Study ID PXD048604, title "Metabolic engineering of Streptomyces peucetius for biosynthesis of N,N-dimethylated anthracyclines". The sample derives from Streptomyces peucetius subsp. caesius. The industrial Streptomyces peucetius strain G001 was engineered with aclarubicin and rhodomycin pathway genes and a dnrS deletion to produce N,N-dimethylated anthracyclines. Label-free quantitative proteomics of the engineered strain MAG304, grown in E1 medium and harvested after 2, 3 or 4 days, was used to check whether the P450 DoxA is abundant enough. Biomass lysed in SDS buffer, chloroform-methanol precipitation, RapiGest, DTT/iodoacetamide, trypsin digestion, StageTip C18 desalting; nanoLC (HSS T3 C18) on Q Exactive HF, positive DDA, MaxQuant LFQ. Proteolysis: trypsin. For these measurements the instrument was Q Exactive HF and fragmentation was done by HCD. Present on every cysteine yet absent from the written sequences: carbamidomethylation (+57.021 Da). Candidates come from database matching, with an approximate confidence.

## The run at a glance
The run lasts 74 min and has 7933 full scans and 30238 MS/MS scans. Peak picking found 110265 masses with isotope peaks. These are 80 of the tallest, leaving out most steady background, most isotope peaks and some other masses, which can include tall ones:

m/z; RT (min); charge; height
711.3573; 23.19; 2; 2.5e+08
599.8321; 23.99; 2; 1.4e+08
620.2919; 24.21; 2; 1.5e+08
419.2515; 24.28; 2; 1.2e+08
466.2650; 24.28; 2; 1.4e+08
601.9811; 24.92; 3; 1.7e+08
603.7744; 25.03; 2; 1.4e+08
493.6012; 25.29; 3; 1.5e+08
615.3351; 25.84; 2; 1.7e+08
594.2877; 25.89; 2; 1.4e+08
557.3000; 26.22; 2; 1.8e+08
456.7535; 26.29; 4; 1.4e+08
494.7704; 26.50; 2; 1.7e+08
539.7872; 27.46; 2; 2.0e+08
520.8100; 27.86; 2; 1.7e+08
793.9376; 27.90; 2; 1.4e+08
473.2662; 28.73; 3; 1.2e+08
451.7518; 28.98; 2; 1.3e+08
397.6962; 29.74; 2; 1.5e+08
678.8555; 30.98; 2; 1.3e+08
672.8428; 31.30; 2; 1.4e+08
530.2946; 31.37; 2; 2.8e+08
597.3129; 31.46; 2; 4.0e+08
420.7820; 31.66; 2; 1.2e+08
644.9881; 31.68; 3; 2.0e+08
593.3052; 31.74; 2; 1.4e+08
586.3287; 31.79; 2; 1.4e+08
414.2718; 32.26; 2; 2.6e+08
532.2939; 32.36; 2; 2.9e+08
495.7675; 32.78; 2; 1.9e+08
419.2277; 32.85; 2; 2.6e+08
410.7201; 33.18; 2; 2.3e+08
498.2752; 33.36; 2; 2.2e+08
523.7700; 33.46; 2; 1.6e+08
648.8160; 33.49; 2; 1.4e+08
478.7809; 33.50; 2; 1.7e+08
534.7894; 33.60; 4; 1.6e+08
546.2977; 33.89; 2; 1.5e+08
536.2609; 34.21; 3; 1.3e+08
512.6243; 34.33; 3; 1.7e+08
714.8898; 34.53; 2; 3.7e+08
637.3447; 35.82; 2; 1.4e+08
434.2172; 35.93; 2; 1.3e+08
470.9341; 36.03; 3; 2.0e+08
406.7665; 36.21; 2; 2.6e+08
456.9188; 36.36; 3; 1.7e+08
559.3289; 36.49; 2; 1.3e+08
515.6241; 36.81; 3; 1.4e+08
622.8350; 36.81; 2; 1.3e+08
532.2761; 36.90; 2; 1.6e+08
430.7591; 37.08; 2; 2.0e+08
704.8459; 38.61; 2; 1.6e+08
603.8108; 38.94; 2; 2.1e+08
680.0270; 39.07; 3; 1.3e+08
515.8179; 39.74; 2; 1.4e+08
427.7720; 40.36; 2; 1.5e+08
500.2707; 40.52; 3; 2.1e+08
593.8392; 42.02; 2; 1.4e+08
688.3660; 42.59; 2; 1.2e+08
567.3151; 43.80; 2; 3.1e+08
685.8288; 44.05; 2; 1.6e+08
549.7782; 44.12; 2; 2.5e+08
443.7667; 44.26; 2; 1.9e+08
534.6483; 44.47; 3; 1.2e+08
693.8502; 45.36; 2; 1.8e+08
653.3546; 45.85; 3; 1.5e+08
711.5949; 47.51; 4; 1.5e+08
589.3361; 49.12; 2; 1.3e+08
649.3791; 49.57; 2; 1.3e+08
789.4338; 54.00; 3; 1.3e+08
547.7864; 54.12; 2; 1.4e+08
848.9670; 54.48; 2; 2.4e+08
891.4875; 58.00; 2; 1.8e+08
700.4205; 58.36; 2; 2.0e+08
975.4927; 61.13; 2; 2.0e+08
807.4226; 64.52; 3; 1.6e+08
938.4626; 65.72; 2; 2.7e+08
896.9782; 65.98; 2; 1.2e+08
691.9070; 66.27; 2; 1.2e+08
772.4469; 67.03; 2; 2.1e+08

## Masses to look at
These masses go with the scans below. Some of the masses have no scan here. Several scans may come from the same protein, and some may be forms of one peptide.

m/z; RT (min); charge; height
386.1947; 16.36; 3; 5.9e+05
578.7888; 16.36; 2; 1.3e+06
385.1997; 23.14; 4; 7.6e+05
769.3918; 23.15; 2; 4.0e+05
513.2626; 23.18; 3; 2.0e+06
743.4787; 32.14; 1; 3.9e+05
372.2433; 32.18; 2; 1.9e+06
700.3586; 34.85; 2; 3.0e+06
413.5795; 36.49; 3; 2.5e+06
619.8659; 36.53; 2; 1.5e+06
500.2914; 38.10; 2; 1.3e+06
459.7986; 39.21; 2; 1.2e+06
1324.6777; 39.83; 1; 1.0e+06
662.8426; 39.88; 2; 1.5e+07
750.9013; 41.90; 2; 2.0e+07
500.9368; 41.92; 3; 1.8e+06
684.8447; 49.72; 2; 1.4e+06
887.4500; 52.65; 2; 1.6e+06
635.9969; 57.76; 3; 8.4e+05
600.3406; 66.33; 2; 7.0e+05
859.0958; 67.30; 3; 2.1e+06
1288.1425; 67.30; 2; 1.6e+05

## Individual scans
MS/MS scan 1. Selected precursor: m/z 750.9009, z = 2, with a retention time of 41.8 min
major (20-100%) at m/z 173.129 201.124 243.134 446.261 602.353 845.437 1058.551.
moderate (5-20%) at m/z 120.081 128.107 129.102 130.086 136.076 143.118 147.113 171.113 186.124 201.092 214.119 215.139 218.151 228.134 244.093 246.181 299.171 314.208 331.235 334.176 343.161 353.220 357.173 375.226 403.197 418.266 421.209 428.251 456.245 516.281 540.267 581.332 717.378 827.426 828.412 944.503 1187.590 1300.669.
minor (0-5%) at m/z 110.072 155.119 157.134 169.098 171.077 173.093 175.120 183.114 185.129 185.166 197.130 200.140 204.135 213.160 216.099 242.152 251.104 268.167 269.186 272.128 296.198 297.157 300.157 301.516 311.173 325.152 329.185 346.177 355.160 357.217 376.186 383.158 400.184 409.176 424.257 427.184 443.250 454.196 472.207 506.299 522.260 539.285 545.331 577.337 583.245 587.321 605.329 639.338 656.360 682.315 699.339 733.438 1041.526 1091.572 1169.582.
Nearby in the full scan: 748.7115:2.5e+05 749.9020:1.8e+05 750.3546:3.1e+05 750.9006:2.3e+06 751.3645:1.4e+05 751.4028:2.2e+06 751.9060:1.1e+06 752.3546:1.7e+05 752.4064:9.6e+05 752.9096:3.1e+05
Best candidate: TVLENVQDGVAEVK (confidence 0.99)
Interpreted peaks:
173.129 a2
201.124 b2
602.353 y6
1058.551 y10
845.437 y8
243.134 internal-LE
446.261 y4
828.412 y8-NH3
129.102 y1-H2O
717.378 y7
246.181 y2
147.113 y1
1187.590 y11
944.503 y9
1300.669 y12
314.208 b3
215.139 internal-LE-CO
143.118 internal-VA-CO
130.086 y1-NH3
228.134 internal-VQ
186.124 internal-NV-CO
171.113 internal-VA
244.093 internal-EN
375.226 y3
827.426 y8-H2O
428.251 y4-H2O
456.245 internal-VLEN
214.119 internal-NV
343.161 internal-ENV
540.267 b5-NH3
357.217 y3-H2O
1169.582 y11-H2O
325.152 internal-ENV-H2O
1041.526 y10-NH3
200.140 internal-VQ-CO
443.250 b4
300.157 internal-VAE
185.166 internal-VL-CO
183.114 b2-H2O
296.198 b3-H2O
539.285 b5-H2O
545.331 y5
213.160 internal-VL
639.338 b6-NH3
656.360 b6
216.099 internal-EN-CO
400.184 internal-VQDG

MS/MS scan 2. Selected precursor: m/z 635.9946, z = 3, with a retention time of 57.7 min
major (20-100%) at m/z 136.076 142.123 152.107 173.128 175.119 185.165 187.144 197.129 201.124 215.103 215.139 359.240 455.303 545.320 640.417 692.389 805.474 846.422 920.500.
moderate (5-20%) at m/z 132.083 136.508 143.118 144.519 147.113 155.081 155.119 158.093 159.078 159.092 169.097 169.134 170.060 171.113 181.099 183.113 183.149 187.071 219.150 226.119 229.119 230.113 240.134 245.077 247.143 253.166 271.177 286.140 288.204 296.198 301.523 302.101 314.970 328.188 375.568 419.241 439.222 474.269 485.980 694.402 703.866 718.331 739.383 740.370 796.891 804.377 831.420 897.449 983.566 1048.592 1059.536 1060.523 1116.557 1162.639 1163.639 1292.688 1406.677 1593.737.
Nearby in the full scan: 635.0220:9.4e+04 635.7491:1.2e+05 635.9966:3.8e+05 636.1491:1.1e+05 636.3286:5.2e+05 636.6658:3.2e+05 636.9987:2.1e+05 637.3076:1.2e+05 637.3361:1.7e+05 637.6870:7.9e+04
Best candidate: LTVDADENKDLFWALR (confidence 0.99)
Interpreted peaks:
175.119 y1
187.144 a2
920.500 y7
545.320 y4
805.474 y6
692.389 y5
215.139 b2
359.240 y3
173.128 internal-TV-CO
201.124 internal-TV
197.129 b2-H2O
846.422 y14++
215.103 internal-VD
796.891 y13++
1163.639 y9 isotope
1048.592 y8
159.092 imm(W)
1162.639 y9
159.078 internal-DA-CO
187.071 internal-DA
302.101 internal-DAD
288.204 y2
183.113 internal-TV-H2O
739.383 y12++
158.093 y1-NH3
245.077 internal-DE
296.198 b3-H2O
271.177 y2-NH3
286.140 internal-VDA
229.119 internal-DL

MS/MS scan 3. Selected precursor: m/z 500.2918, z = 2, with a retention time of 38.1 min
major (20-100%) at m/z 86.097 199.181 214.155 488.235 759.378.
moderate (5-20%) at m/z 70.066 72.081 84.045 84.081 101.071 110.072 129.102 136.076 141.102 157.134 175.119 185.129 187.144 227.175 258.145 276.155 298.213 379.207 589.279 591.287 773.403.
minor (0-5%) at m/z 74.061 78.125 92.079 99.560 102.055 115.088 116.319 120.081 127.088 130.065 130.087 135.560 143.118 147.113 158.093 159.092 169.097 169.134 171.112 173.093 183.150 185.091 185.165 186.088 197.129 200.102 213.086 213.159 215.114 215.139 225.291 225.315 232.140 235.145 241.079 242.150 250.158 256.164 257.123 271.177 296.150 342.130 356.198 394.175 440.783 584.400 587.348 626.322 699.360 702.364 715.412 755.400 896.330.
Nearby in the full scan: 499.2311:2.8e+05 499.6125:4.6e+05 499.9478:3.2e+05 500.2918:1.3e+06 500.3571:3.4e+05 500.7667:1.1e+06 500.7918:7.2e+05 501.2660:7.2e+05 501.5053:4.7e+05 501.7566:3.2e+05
Best candidate: LLALTPDEK (confidence 0.99)
From: RNA methyltransferase (OGH68_06435, A0ABY6I2D5)
Interpreted peaks:
86.097 imm(L/I)
199.181 a2
488.235 y4
70.066 imm(P)
773.403 y7
227.175 b2
276.155 y2
129.102 y1-H2O
187.144 internal-LT-CO
185.129 internal-LA
84.081 imm(K-NH3)
84.045 imm(E-H2O)
157.134 internal-LA-CO
258.145 y2-H2O
589.279 y5
298.213 b3
342.130 internal-PDE
74.061 imm(T)
102.055 imm(E)
130.087 y1-NH3
213.086 internal-PD
147.113 y1
702.364 y6
755.400 y7-H2O
185.091 internal-PD-CO
215.139 internal-LT
197.129 internal-LT-H2O

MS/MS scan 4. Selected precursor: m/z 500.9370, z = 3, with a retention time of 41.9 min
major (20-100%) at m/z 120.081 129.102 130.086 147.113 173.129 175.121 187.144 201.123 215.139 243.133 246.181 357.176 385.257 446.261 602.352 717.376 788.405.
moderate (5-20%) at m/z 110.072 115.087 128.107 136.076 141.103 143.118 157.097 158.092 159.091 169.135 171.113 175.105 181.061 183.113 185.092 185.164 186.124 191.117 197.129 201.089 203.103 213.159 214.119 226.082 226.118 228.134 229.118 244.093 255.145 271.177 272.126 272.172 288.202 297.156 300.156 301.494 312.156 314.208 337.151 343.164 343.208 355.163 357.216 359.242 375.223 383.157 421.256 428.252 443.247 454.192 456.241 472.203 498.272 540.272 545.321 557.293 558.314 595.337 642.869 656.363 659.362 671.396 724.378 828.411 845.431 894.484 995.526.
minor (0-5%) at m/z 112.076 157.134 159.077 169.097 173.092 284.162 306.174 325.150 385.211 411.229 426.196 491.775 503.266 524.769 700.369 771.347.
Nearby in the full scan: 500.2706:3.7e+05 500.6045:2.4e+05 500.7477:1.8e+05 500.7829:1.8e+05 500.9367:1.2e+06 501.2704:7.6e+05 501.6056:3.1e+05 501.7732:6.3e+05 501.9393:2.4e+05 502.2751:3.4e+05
The same neutral mass as scan 1, in a different charge state and at about the same time. Shared peaks include that scan's y1, y2, y3, y4, y5, y6, y7 and y8.
Best candidate: TVLENVQDGVAEVK (confidence 0.99)
Interpreted peaks:
173.129 a2
129.102 y1-H2O
201.123 b2
130.086 y1-NH3
446.261 y4
357.176 internal-LEN
717.376 y7
602.352 y6
246.181 y2
147.113 y1
828.411 y8-NH3
545.321 y5
557.293 b5
314.208 b3
443.247 b4
272.126 internal-DGV
428.252 y4-H2O
228.134 internal-GVA
845.431 y8
183.113 b2-H2O
540.272 b5-NH3
300.156 internal-VAE
375.223 y3
456.241 internal-VLEN
357.216 y3-H2O
656.363 b6
700.369 y13++

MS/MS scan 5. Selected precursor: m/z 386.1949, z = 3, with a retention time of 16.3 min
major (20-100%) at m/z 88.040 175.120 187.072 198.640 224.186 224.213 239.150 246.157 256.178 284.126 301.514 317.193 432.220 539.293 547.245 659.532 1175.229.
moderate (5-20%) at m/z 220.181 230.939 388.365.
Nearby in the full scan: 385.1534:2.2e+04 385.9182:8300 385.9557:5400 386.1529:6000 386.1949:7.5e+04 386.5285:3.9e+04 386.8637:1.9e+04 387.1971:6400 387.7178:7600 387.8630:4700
Best candidate: VRPADADDAAR (confidence 0.99)
Interpreted peaks:
539.293 b5
239.150 b2-NH3
317.193 y3
246.157 y2
256.178 b2
432.220 y4
175.120 y1
547.245 y5
88.040 imm(D)
187.072 internal-AD
284.126 internal-PAD

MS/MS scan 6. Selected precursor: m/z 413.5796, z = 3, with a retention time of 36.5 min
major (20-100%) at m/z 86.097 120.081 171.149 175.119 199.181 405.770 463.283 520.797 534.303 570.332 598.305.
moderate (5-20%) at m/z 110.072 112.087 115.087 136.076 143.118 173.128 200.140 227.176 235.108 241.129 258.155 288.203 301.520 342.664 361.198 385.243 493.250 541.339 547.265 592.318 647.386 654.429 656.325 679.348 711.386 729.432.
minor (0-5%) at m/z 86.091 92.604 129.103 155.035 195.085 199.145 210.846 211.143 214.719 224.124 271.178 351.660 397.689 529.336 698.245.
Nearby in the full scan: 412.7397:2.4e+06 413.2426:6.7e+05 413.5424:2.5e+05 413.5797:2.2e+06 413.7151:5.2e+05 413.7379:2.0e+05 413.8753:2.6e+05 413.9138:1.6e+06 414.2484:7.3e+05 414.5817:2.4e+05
Best candidate: VVDDRLGVPLR (confidence 0.99)
Interpreted peaks:
86.097 imm(L/I)
463.283 y8++
520.797 y9++
175.119 y1
171.149 a2
570.332 y10++
405.770 y7++
541.339 y5
654.429 y6
288.203 y2
112.087 imm(R-NH3)
199.145 b2
271.178 y5++
211.143 internal-PL

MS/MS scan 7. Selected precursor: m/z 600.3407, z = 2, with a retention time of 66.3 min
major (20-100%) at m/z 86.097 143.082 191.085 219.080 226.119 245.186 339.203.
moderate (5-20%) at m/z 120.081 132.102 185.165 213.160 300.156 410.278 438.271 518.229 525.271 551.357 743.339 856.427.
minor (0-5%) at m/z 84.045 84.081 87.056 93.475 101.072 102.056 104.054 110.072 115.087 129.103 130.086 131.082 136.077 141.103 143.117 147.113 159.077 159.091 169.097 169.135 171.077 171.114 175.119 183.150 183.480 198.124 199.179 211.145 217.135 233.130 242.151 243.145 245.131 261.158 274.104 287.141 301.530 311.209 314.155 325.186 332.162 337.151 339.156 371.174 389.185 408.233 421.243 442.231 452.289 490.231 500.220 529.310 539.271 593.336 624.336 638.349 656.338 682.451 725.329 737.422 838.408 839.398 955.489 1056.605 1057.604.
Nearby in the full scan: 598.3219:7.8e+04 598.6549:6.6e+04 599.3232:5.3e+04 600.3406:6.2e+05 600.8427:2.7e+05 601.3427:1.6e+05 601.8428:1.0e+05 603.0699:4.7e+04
Best candidate: SMLGEPQLVIL (confidence 0.99)
Interpreted peaks:
86.097 imm(L/I)
339.203 internal-PQL
226.119 internal-PQ
245.186 y2
191.085 a2
219.080 b2
438.271 internal-PQLV
132.102 y1
743.339 b7
856.427 b8
185.165 internal-LV-CO
213.160 internal-LV
300.156 internal-LGE
551.357 internal-PQLVI
518.229 b5
838.408 b8-H2O
332.162 b3
171.114 internal-LG
725.329 b7-H2O
101.072 imm(Q)
955.489 b9
500.220 b5-H2O
198.124 internal-PQ-CO
84.045 imm(E-H2O)
314.155 b3-H2O
217.135 internal-ML-CO
682.451 y6
245.131 internal-ML
389.185 b4
839.398 b8-NH3
102.056 imm(E)
143.117 internal-LG-CO
371.174 b4-H2O
490.231 a5
242.151 internal-QL
104.054 imm(M)

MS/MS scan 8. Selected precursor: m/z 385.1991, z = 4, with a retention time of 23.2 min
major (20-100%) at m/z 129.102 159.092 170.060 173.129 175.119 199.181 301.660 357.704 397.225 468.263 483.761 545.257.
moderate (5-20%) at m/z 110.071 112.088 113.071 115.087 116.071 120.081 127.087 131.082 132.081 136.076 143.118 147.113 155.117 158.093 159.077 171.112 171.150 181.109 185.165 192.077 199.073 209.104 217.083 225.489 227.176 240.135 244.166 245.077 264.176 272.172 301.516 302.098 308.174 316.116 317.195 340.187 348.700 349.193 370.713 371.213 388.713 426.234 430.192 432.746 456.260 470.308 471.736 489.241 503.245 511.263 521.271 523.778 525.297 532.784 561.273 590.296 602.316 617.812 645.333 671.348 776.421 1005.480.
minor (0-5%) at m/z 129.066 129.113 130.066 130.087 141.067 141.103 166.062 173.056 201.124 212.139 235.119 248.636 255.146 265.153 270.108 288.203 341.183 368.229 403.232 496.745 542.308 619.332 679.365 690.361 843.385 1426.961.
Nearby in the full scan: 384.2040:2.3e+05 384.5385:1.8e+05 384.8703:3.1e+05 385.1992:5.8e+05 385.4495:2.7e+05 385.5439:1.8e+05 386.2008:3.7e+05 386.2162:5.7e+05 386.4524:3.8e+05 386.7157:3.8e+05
Best candidate: ASSIDEAAPHRLDR (confidence 0.99)
From: RNA methyltransferase (OGH68_06435, A0ABY6I2D5)
Interpreted peaks:
175.119 y1
397.225 y6++
468.263 y8++
590.296 y10++
110.071 imm(H)
532.784 y9++
158.093 y1-NH3
131.082 a2
316.116 internal-DEA
348.700 y5++
112.088 imm(R-NH3)
159.077 b2
432.746 y7++
240.135 internal-AAP
388.713 y6-NH3++
340.187 y5-NH3++
776.421 y6-NH3
523.778 y9-H2O++
265.153 y6+++
619.332 internal-PHRLD
341.183 b4-H2O
690.361 y12++
679.365 y5-NH3
129.113 imm(R)
542.308 y4-NH3
141.067 b2-H2O
403.232 y3

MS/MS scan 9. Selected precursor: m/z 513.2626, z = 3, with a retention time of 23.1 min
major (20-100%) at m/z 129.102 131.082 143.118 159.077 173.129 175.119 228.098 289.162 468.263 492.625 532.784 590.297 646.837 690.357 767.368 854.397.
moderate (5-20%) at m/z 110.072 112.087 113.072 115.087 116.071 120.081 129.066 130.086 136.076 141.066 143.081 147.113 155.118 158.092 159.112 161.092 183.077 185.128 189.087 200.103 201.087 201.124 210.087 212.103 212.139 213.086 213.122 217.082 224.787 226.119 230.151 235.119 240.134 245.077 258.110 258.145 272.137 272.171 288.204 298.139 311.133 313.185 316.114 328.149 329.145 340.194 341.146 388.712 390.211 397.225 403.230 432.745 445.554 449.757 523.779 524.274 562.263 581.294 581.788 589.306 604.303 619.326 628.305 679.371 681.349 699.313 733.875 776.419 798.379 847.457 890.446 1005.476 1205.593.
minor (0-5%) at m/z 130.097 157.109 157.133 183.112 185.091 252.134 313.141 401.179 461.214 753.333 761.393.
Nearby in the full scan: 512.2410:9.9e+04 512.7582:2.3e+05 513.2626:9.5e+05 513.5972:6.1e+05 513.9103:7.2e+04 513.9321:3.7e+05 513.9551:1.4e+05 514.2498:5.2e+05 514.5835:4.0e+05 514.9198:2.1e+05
The same neutral mass as scan 8, at another charge and at about the same time. The peaks in common include scan 8's y1, y3, y6++, y7++, y8++, y9++, y10++ and y12++.
Best candidate: ASSIDEAAPHRLDR (confidence 0.99)
From: RNA methyltransferase (OGH68_06435, A0ABY6I2D5)
Interpreted peaks:
175.119 y1
590.297 y10++
690.357 y12++
532.784 y9++
173.129 internal-SI-CO
468.263 y8++
646.837 y11++
131.082 a2
228.098 b3-H2O
159.077 b2
397.225 y6++
110.072 imm(H)
776.419 y6-NH3
733.875 y13++
523.779 y9-H2O++
245.077 internal-DE
316.114 internal-DEA
432.745 y7++
235.119 internal-PH
581.788 y10-NH3++
201.124 internal-SI
183.077 internal-EA-H2O
143.081 internal-AA
388.712 y6-NH3++
240.134 internal-AAP
524.274 y9-NH3++
681.349 y12-H2O++
201.087 internal-EA
112.087 imm(R-NH3)
403.230 y3
141.066 b2-H2O
158.092 y1-NH3
115.087 internal-AA-CO
581.294 y10-H2O++
272.137 y2-H2O
847.457 y7-NH3
679.371 y5-NH3
217.082 internal-DE-CO
157.109 y1-H2O
183.112 internal-SI-H2O

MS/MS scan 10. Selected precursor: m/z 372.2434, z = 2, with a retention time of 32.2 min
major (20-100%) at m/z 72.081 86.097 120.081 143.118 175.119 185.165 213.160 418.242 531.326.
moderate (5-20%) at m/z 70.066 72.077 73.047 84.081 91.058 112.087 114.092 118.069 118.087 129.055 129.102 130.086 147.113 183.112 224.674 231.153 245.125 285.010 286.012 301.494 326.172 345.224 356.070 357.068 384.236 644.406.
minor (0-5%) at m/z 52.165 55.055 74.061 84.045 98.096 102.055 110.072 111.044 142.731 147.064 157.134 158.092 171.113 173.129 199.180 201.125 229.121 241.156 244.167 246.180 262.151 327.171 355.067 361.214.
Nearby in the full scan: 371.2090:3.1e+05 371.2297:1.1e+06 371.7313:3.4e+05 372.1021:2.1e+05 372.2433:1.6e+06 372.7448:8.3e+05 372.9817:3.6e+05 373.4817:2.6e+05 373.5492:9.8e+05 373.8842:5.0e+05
Best candidate: VLLGVSR (confidence 0.99)
From: MarP family serine protease (OGH68_20065, A0ABY6IHV7)
Interpreted peaks:
86.097 imm(L/I)
72.081 imm(V)
185.165 a2
531.326 y5
418.242 y4
143.118 internal-LG-CO
213.160 b2
175.119 y1
245.125 y2-NH3
644.406 y6
112.087 imm(R-NH3)
158.092 y1-NH3
171.113 internal-LG
262.151 y2

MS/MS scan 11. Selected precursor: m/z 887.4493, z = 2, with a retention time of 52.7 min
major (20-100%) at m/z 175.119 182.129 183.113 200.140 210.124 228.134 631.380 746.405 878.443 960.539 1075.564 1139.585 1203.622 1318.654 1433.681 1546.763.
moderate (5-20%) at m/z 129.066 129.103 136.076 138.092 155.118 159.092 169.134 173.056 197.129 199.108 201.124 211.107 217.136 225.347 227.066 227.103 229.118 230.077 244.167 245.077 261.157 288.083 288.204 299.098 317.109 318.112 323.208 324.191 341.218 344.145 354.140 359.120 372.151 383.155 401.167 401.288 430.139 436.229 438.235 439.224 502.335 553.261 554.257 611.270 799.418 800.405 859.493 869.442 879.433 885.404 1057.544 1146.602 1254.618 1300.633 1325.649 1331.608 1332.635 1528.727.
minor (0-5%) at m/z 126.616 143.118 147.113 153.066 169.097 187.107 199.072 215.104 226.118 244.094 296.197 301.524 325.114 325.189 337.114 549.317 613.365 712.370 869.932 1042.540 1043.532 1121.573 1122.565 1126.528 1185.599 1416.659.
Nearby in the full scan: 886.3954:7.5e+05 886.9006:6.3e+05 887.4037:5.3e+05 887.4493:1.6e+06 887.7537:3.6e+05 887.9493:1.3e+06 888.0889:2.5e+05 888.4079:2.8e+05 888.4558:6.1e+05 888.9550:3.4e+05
Best candidate: QVLDDGADTLDETILR (confidence 0.99)
Interpreted peaks:
200.140 a2
1203.622 y11
1546.763 y14
1075.564 y9
1433.681 y13
960.539 y8
228.134 b2
878.443 p-H2O++
631.380 y5
1318.654 y12
175.119 y1
746.405 y6
210.124 b2-H2O
502.335 y4
553.261 b5-H2O
229.118 internal-LD
859.493 y7
344.145 internal-LDD
288.204 y2
1146.602 y10
324.191 b3-NH3
438.235 b4-H2O
323.208 b3-H2O
341.218 b3
439.224 b4-NH3
288.083 internal-DDG
401.167 internal-LDDG
611.270 b6-NH3
173.056 internal-DG
245.077 internal-DE
1300.633 y12-H2O
211.107 b2-NH3
359.120 internal-DDGA
227.066 internal-DE-H2O
129.066 internal-GA
401.288 y3
201.124 internal-LD-CO
1057.544 y9-H2O
1416.659 y13-NH3
613.365 y5-H2O
244.094 internal-DGA

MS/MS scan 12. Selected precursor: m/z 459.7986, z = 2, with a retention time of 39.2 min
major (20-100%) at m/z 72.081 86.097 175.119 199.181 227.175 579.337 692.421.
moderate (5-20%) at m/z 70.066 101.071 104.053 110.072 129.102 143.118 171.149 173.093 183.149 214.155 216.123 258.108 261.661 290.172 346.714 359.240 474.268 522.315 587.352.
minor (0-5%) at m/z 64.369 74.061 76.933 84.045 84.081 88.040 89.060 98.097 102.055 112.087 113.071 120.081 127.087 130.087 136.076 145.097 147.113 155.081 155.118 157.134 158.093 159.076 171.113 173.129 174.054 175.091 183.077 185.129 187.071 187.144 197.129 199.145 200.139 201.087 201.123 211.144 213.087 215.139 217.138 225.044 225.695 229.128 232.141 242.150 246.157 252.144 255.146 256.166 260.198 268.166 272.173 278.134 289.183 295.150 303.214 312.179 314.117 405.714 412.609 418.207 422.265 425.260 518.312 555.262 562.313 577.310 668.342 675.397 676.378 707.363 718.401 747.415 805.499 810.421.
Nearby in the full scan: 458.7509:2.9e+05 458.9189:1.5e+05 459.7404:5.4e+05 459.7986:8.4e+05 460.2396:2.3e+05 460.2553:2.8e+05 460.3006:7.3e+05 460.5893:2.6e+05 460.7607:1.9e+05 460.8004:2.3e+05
Best candidate: LLLGPLHR (confidence 0.99)
From: NADH-quinone oxidoreductase subunit L (OGH68_21460, A0ABY6IAN8)
Interpreted peaks:
86.097 imm(L/I)
199.181 a2
579.337 y5
692.421 y6
227.175 b2
175.119 y1
143.118 internal-LG-CO
70.066 imm(P)
261.661 y4++
522.315 y4
290.172 y5++
346.714 y6++
110.072 imm(H)
183.149 internal-PL-CO
155.081 internal-GP
312.179 y2
171.113 internal-LG
158.093 y1-NH3
112.087 imm(R-NH3)
127.087 internal-GP-CO
425.260 y3
675.397 y6-NH3
211.144 internal-PL
295.150 y2-NH3
562.313 y5-NH3
805.499 y7
268.166 internal-LGP

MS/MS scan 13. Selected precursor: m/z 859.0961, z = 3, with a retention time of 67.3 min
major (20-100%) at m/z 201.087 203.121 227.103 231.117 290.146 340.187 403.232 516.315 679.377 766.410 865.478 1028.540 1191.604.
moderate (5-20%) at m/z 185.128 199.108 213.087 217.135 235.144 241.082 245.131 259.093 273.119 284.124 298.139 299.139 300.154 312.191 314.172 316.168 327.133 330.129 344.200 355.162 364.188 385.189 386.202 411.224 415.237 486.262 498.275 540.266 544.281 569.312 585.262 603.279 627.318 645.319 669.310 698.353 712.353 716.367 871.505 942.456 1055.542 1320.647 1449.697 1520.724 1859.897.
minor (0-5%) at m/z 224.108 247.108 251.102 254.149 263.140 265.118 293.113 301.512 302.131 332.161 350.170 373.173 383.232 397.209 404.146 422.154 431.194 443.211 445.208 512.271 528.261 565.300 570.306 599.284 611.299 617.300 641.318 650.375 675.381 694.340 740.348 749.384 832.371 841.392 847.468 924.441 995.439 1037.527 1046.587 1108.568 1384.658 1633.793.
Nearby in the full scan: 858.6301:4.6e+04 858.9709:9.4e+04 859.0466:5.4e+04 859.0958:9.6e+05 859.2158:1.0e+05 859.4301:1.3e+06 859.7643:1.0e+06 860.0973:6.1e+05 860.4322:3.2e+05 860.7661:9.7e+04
Best candidate: VMIAETAPEIAEEYYVSYLLDR (confidence 0.99)
Interpreted peaks:
766.410 y6
865.478 y7
1028.540 y8
231.117 b2
1191.604 y9
679.377 y5
227.103 internal-PE
203.121 a2
403.232 y3
290.146 y2
516.315 y4
201.087 internal-AE
340.187 y5++
1320.647 y10
669.310 internal-PEIAEE
698.353 b7-H2O
716.367 b7
1449.697 y11
540.266 internal-PEIAE
411.224 internal-APEI
1520.724 y12
942.456 b9
344.200 b3
259.093 internal-EE
185.128 internal-IA
415.237 b4
330.129 internal-AEE
299.139 internal-YY-CO
235.144 internal-YV-CO
314.172 internal-IAE
627.318 b6-H2O
199.108 internal-PE-CO
364.188 internal-SYL
241.082 internal-EE-H2O
544.281 b5
386.202 y3-NH3
327.133 internal-YY
1055.542 b10
273.119 y2-NH3
245.131 internal-MI
217.135 internal-MI-CO
298.139 internal-APE
645.319 b6
316.168 internal-MIA
1859.897 y15
265.118 internal-EY-CO
332.161 internal-YVS-H2O
1384.658 b13
422.154 internal-EEY
373.173 internal-AETA
1108.568 b11-H2O
293.113 internal-EY
251.102 internal-SY
1633.793 y13
924.441 b9-H2O
443.211 internal-EIAE
263.140 internal-YV
350.170 internal-YVS
847.468 y7-H2O
445.208 internal-MIAE
404.146 internal-EEY-H2O
1037.527 b10-H2O
749.384 y6-NH3

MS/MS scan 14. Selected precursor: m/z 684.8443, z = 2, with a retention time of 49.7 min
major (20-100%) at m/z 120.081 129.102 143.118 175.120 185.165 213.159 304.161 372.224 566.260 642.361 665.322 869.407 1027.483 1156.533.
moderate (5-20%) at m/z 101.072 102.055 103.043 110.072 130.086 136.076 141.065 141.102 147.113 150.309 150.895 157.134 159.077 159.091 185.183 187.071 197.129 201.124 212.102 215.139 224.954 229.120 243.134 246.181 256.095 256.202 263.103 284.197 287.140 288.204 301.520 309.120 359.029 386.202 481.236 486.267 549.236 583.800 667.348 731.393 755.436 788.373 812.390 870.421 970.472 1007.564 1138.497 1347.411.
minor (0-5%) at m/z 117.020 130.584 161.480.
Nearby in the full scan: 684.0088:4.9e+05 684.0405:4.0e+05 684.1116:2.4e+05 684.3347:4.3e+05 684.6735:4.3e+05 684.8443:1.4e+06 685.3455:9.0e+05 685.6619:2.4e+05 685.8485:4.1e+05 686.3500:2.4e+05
Best candidate: VLEGTGFVFDER (confidence 0.99)
From: MarP family serine protease (OGH68_20065, A0ABY6IHV7)
Interpreted peaks:
185.165 a2
304.161 y2
1027.483 y9
1156.533 y10
175.120 y1
213.159 b2
566.260 y4
869.407 y7
120.081 imm(F)
665.322 y5
215.139 internal-LE-CO
243.134 internal-LE
159.077 internal-GT
812.390 y6
187.071 internal-EG
102.055 imm(E)
970.472 y8
1138.497 y10-H2O
549.236 y4-NH3
141.065 internal-GT-H2O
287.140 y2-NH3
263.103 internal-FD
Probably co-isolated: TTTGTDFDLDASAIGVNPAGK/3 at m/z 684.34, with y1 147.113, y4 372.224, y5 486.267, y7 642.361, y8 755.436

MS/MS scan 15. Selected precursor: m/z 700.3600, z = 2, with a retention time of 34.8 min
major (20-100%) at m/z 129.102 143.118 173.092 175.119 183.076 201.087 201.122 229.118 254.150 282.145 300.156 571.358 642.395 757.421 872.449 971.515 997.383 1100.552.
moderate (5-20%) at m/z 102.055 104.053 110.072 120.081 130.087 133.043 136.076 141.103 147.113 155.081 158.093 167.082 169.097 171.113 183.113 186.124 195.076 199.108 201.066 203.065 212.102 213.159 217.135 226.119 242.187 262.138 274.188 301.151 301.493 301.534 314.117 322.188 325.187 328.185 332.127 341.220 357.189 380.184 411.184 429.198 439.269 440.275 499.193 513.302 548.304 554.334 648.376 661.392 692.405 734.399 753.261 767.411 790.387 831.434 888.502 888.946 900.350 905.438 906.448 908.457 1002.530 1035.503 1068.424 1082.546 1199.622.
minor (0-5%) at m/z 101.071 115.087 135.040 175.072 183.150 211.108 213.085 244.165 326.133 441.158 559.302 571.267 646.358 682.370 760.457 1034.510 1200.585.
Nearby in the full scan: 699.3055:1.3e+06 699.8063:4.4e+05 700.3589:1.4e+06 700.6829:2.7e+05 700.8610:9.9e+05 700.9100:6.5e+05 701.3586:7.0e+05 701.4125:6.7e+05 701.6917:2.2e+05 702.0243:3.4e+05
Best candidate: EAVEVDDAPTVVR (confidence 0.99)
Interpreted peaks:
201.087 b2
872.449 y8
642.395 y6
971.515 y9
571.358 y5
229.118 internal-VE
175.119 y1
1100.552 y10
757.421 y7
173.092 a2
282.145 b3-H2O
300.156 b3
201.122 internal-TV
183.076 b2-H2O
143.118 internal-AV-CO
102.055 a1
171.113 internal-AV
429.198 b4
199.108 internal-PT
1082.546 y10-H2O
274.188 y2
169.097 internal-AP
183.113 internal-TV-H2O
411.184 b4-H2O
141.103 internal-AP-CO
158.093 y1-NH3
1199.622 y11
554.334 y5-NH3
328.185 internal-VEV
211.108 internal-VE-H2O

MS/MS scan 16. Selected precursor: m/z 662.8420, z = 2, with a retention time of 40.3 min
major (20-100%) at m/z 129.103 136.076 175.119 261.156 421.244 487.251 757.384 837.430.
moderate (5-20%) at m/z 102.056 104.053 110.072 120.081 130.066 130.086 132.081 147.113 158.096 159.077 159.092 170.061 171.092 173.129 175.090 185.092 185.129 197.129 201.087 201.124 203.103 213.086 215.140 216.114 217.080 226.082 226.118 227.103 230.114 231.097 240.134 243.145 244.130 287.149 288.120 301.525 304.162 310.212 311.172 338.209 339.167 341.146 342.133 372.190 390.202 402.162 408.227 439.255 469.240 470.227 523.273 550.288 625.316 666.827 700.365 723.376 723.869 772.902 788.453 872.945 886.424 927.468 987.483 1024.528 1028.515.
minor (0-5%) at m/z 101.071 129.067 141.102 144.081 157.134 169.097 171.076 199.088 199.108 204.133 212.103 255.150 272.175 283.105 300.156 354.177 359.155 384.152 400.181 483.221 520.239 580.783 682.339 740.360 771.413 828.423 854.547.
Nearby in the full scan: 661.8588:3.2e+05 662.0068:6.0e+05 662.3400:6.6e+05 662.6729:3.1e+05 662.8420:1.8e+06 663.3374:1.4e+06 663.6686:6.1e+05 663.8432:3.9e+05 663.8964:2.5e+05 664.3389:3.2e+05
Best candidate: [-17.0265]-QLITEGGGVPENK (confidence 0.99)
Interpreted peaks:
487.251 y4
261.156 y2
129.103 y1-H2O
421.244 b4-H2O
757.384 y8
439.255 b4
197.129 a2
341.146 internal-PEN
470.227 y4-NH3
243.145 y2-H2O
147.113 y1
310.212 a3
987.483 y10
550.288 b5-H2O
469.240 y4-H2O
700.365 y7
311.172 internal-GGVP
288.120 internal-TEG
338.209 b3
372.190 y3-H2O
244.130 y2-NH3
390.202 y3
130.086 y1-NH3
102.056 imm(E)
625.316 b6
886.424 y9
101.071 imm(Q)
682.339 b7
740.360 y8-NH3

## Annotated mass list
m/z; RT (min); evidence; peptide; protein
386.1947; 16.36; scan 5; VRPADADDAAR; -
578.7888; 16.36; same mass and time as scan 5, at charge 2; VRPADADDAAR; -
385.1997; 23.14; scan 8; ASSIDEAAPHRLDR; RNA methyltransferase (A0ABY6I2D5)
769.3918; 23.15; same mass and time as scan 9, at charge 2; ASSIDEAAPHRLDR; RNA methyltransferase (A0ABY6I2D5)
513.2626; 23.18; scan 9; ASSIDEAAPHRLDR; RNA methyltransferase (A0ABY6I2D5)
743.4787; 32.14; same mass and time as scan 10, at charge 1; VLLGVSR; MarP family serine protease (A0ABY6IHV7)
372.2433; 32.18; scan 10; VLLGVSR; MarP family serine protease (A0ABY6IHV7)
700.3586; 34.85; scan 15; EAVEVDDAPTVVR; -
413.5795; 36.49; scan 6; VVDDRLGVPLR; -
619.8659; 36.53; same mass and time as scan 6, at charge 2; VVDDRLGVPLR; -
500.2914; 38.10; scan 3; LLALTPDEK; RNA methyltransferase (A0ABY6I2D5)
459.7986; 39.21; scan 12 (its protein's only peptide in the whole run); LLLGPLHR; NADH-quinone oxidoreductase subunit L (A0ABY6IAN8) (rests on one peptide)
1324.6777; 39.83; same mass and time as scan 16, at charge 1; [-17.0265]-QLITEGGGVPENK; -
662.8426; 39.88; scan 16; [-17.0265]-QLITEGGGVPENK; -
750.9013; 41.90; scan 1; TVLENVQDGVAEVK; -
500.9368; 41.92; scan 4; TVLENVQDGVAEVK; -
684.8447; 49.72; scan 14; VLEGTGFVFDER; MarP family serine protease (A0ABY6IHV7)
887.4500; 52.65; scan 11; QVLDDGADTLDETILR; -
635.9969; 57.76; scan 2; LTVDADENKDLFWALR; -
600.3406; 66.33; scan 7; SMLGEPQLVIL; -
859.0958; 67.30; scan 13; VMIAETAPEIAEEYYVSYLLDR; -
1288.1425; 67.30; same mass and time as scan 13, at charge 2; VMIAETAPEIAEEYYVSYLLDR; -

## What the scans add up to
- Scans 3, 8 and 9: 2 peptides of RNA methyltransferase (OGH68_06435, A0ABY6I2D5). These scans cover residues 195-217 of its 271 residues.
- Scans 10 and 14: 2 peptides of MarP family serine protease (OGH68_20065, A0ABY6IHV7). These scans cover residues 141-147 and 217-228 of its 402 residues.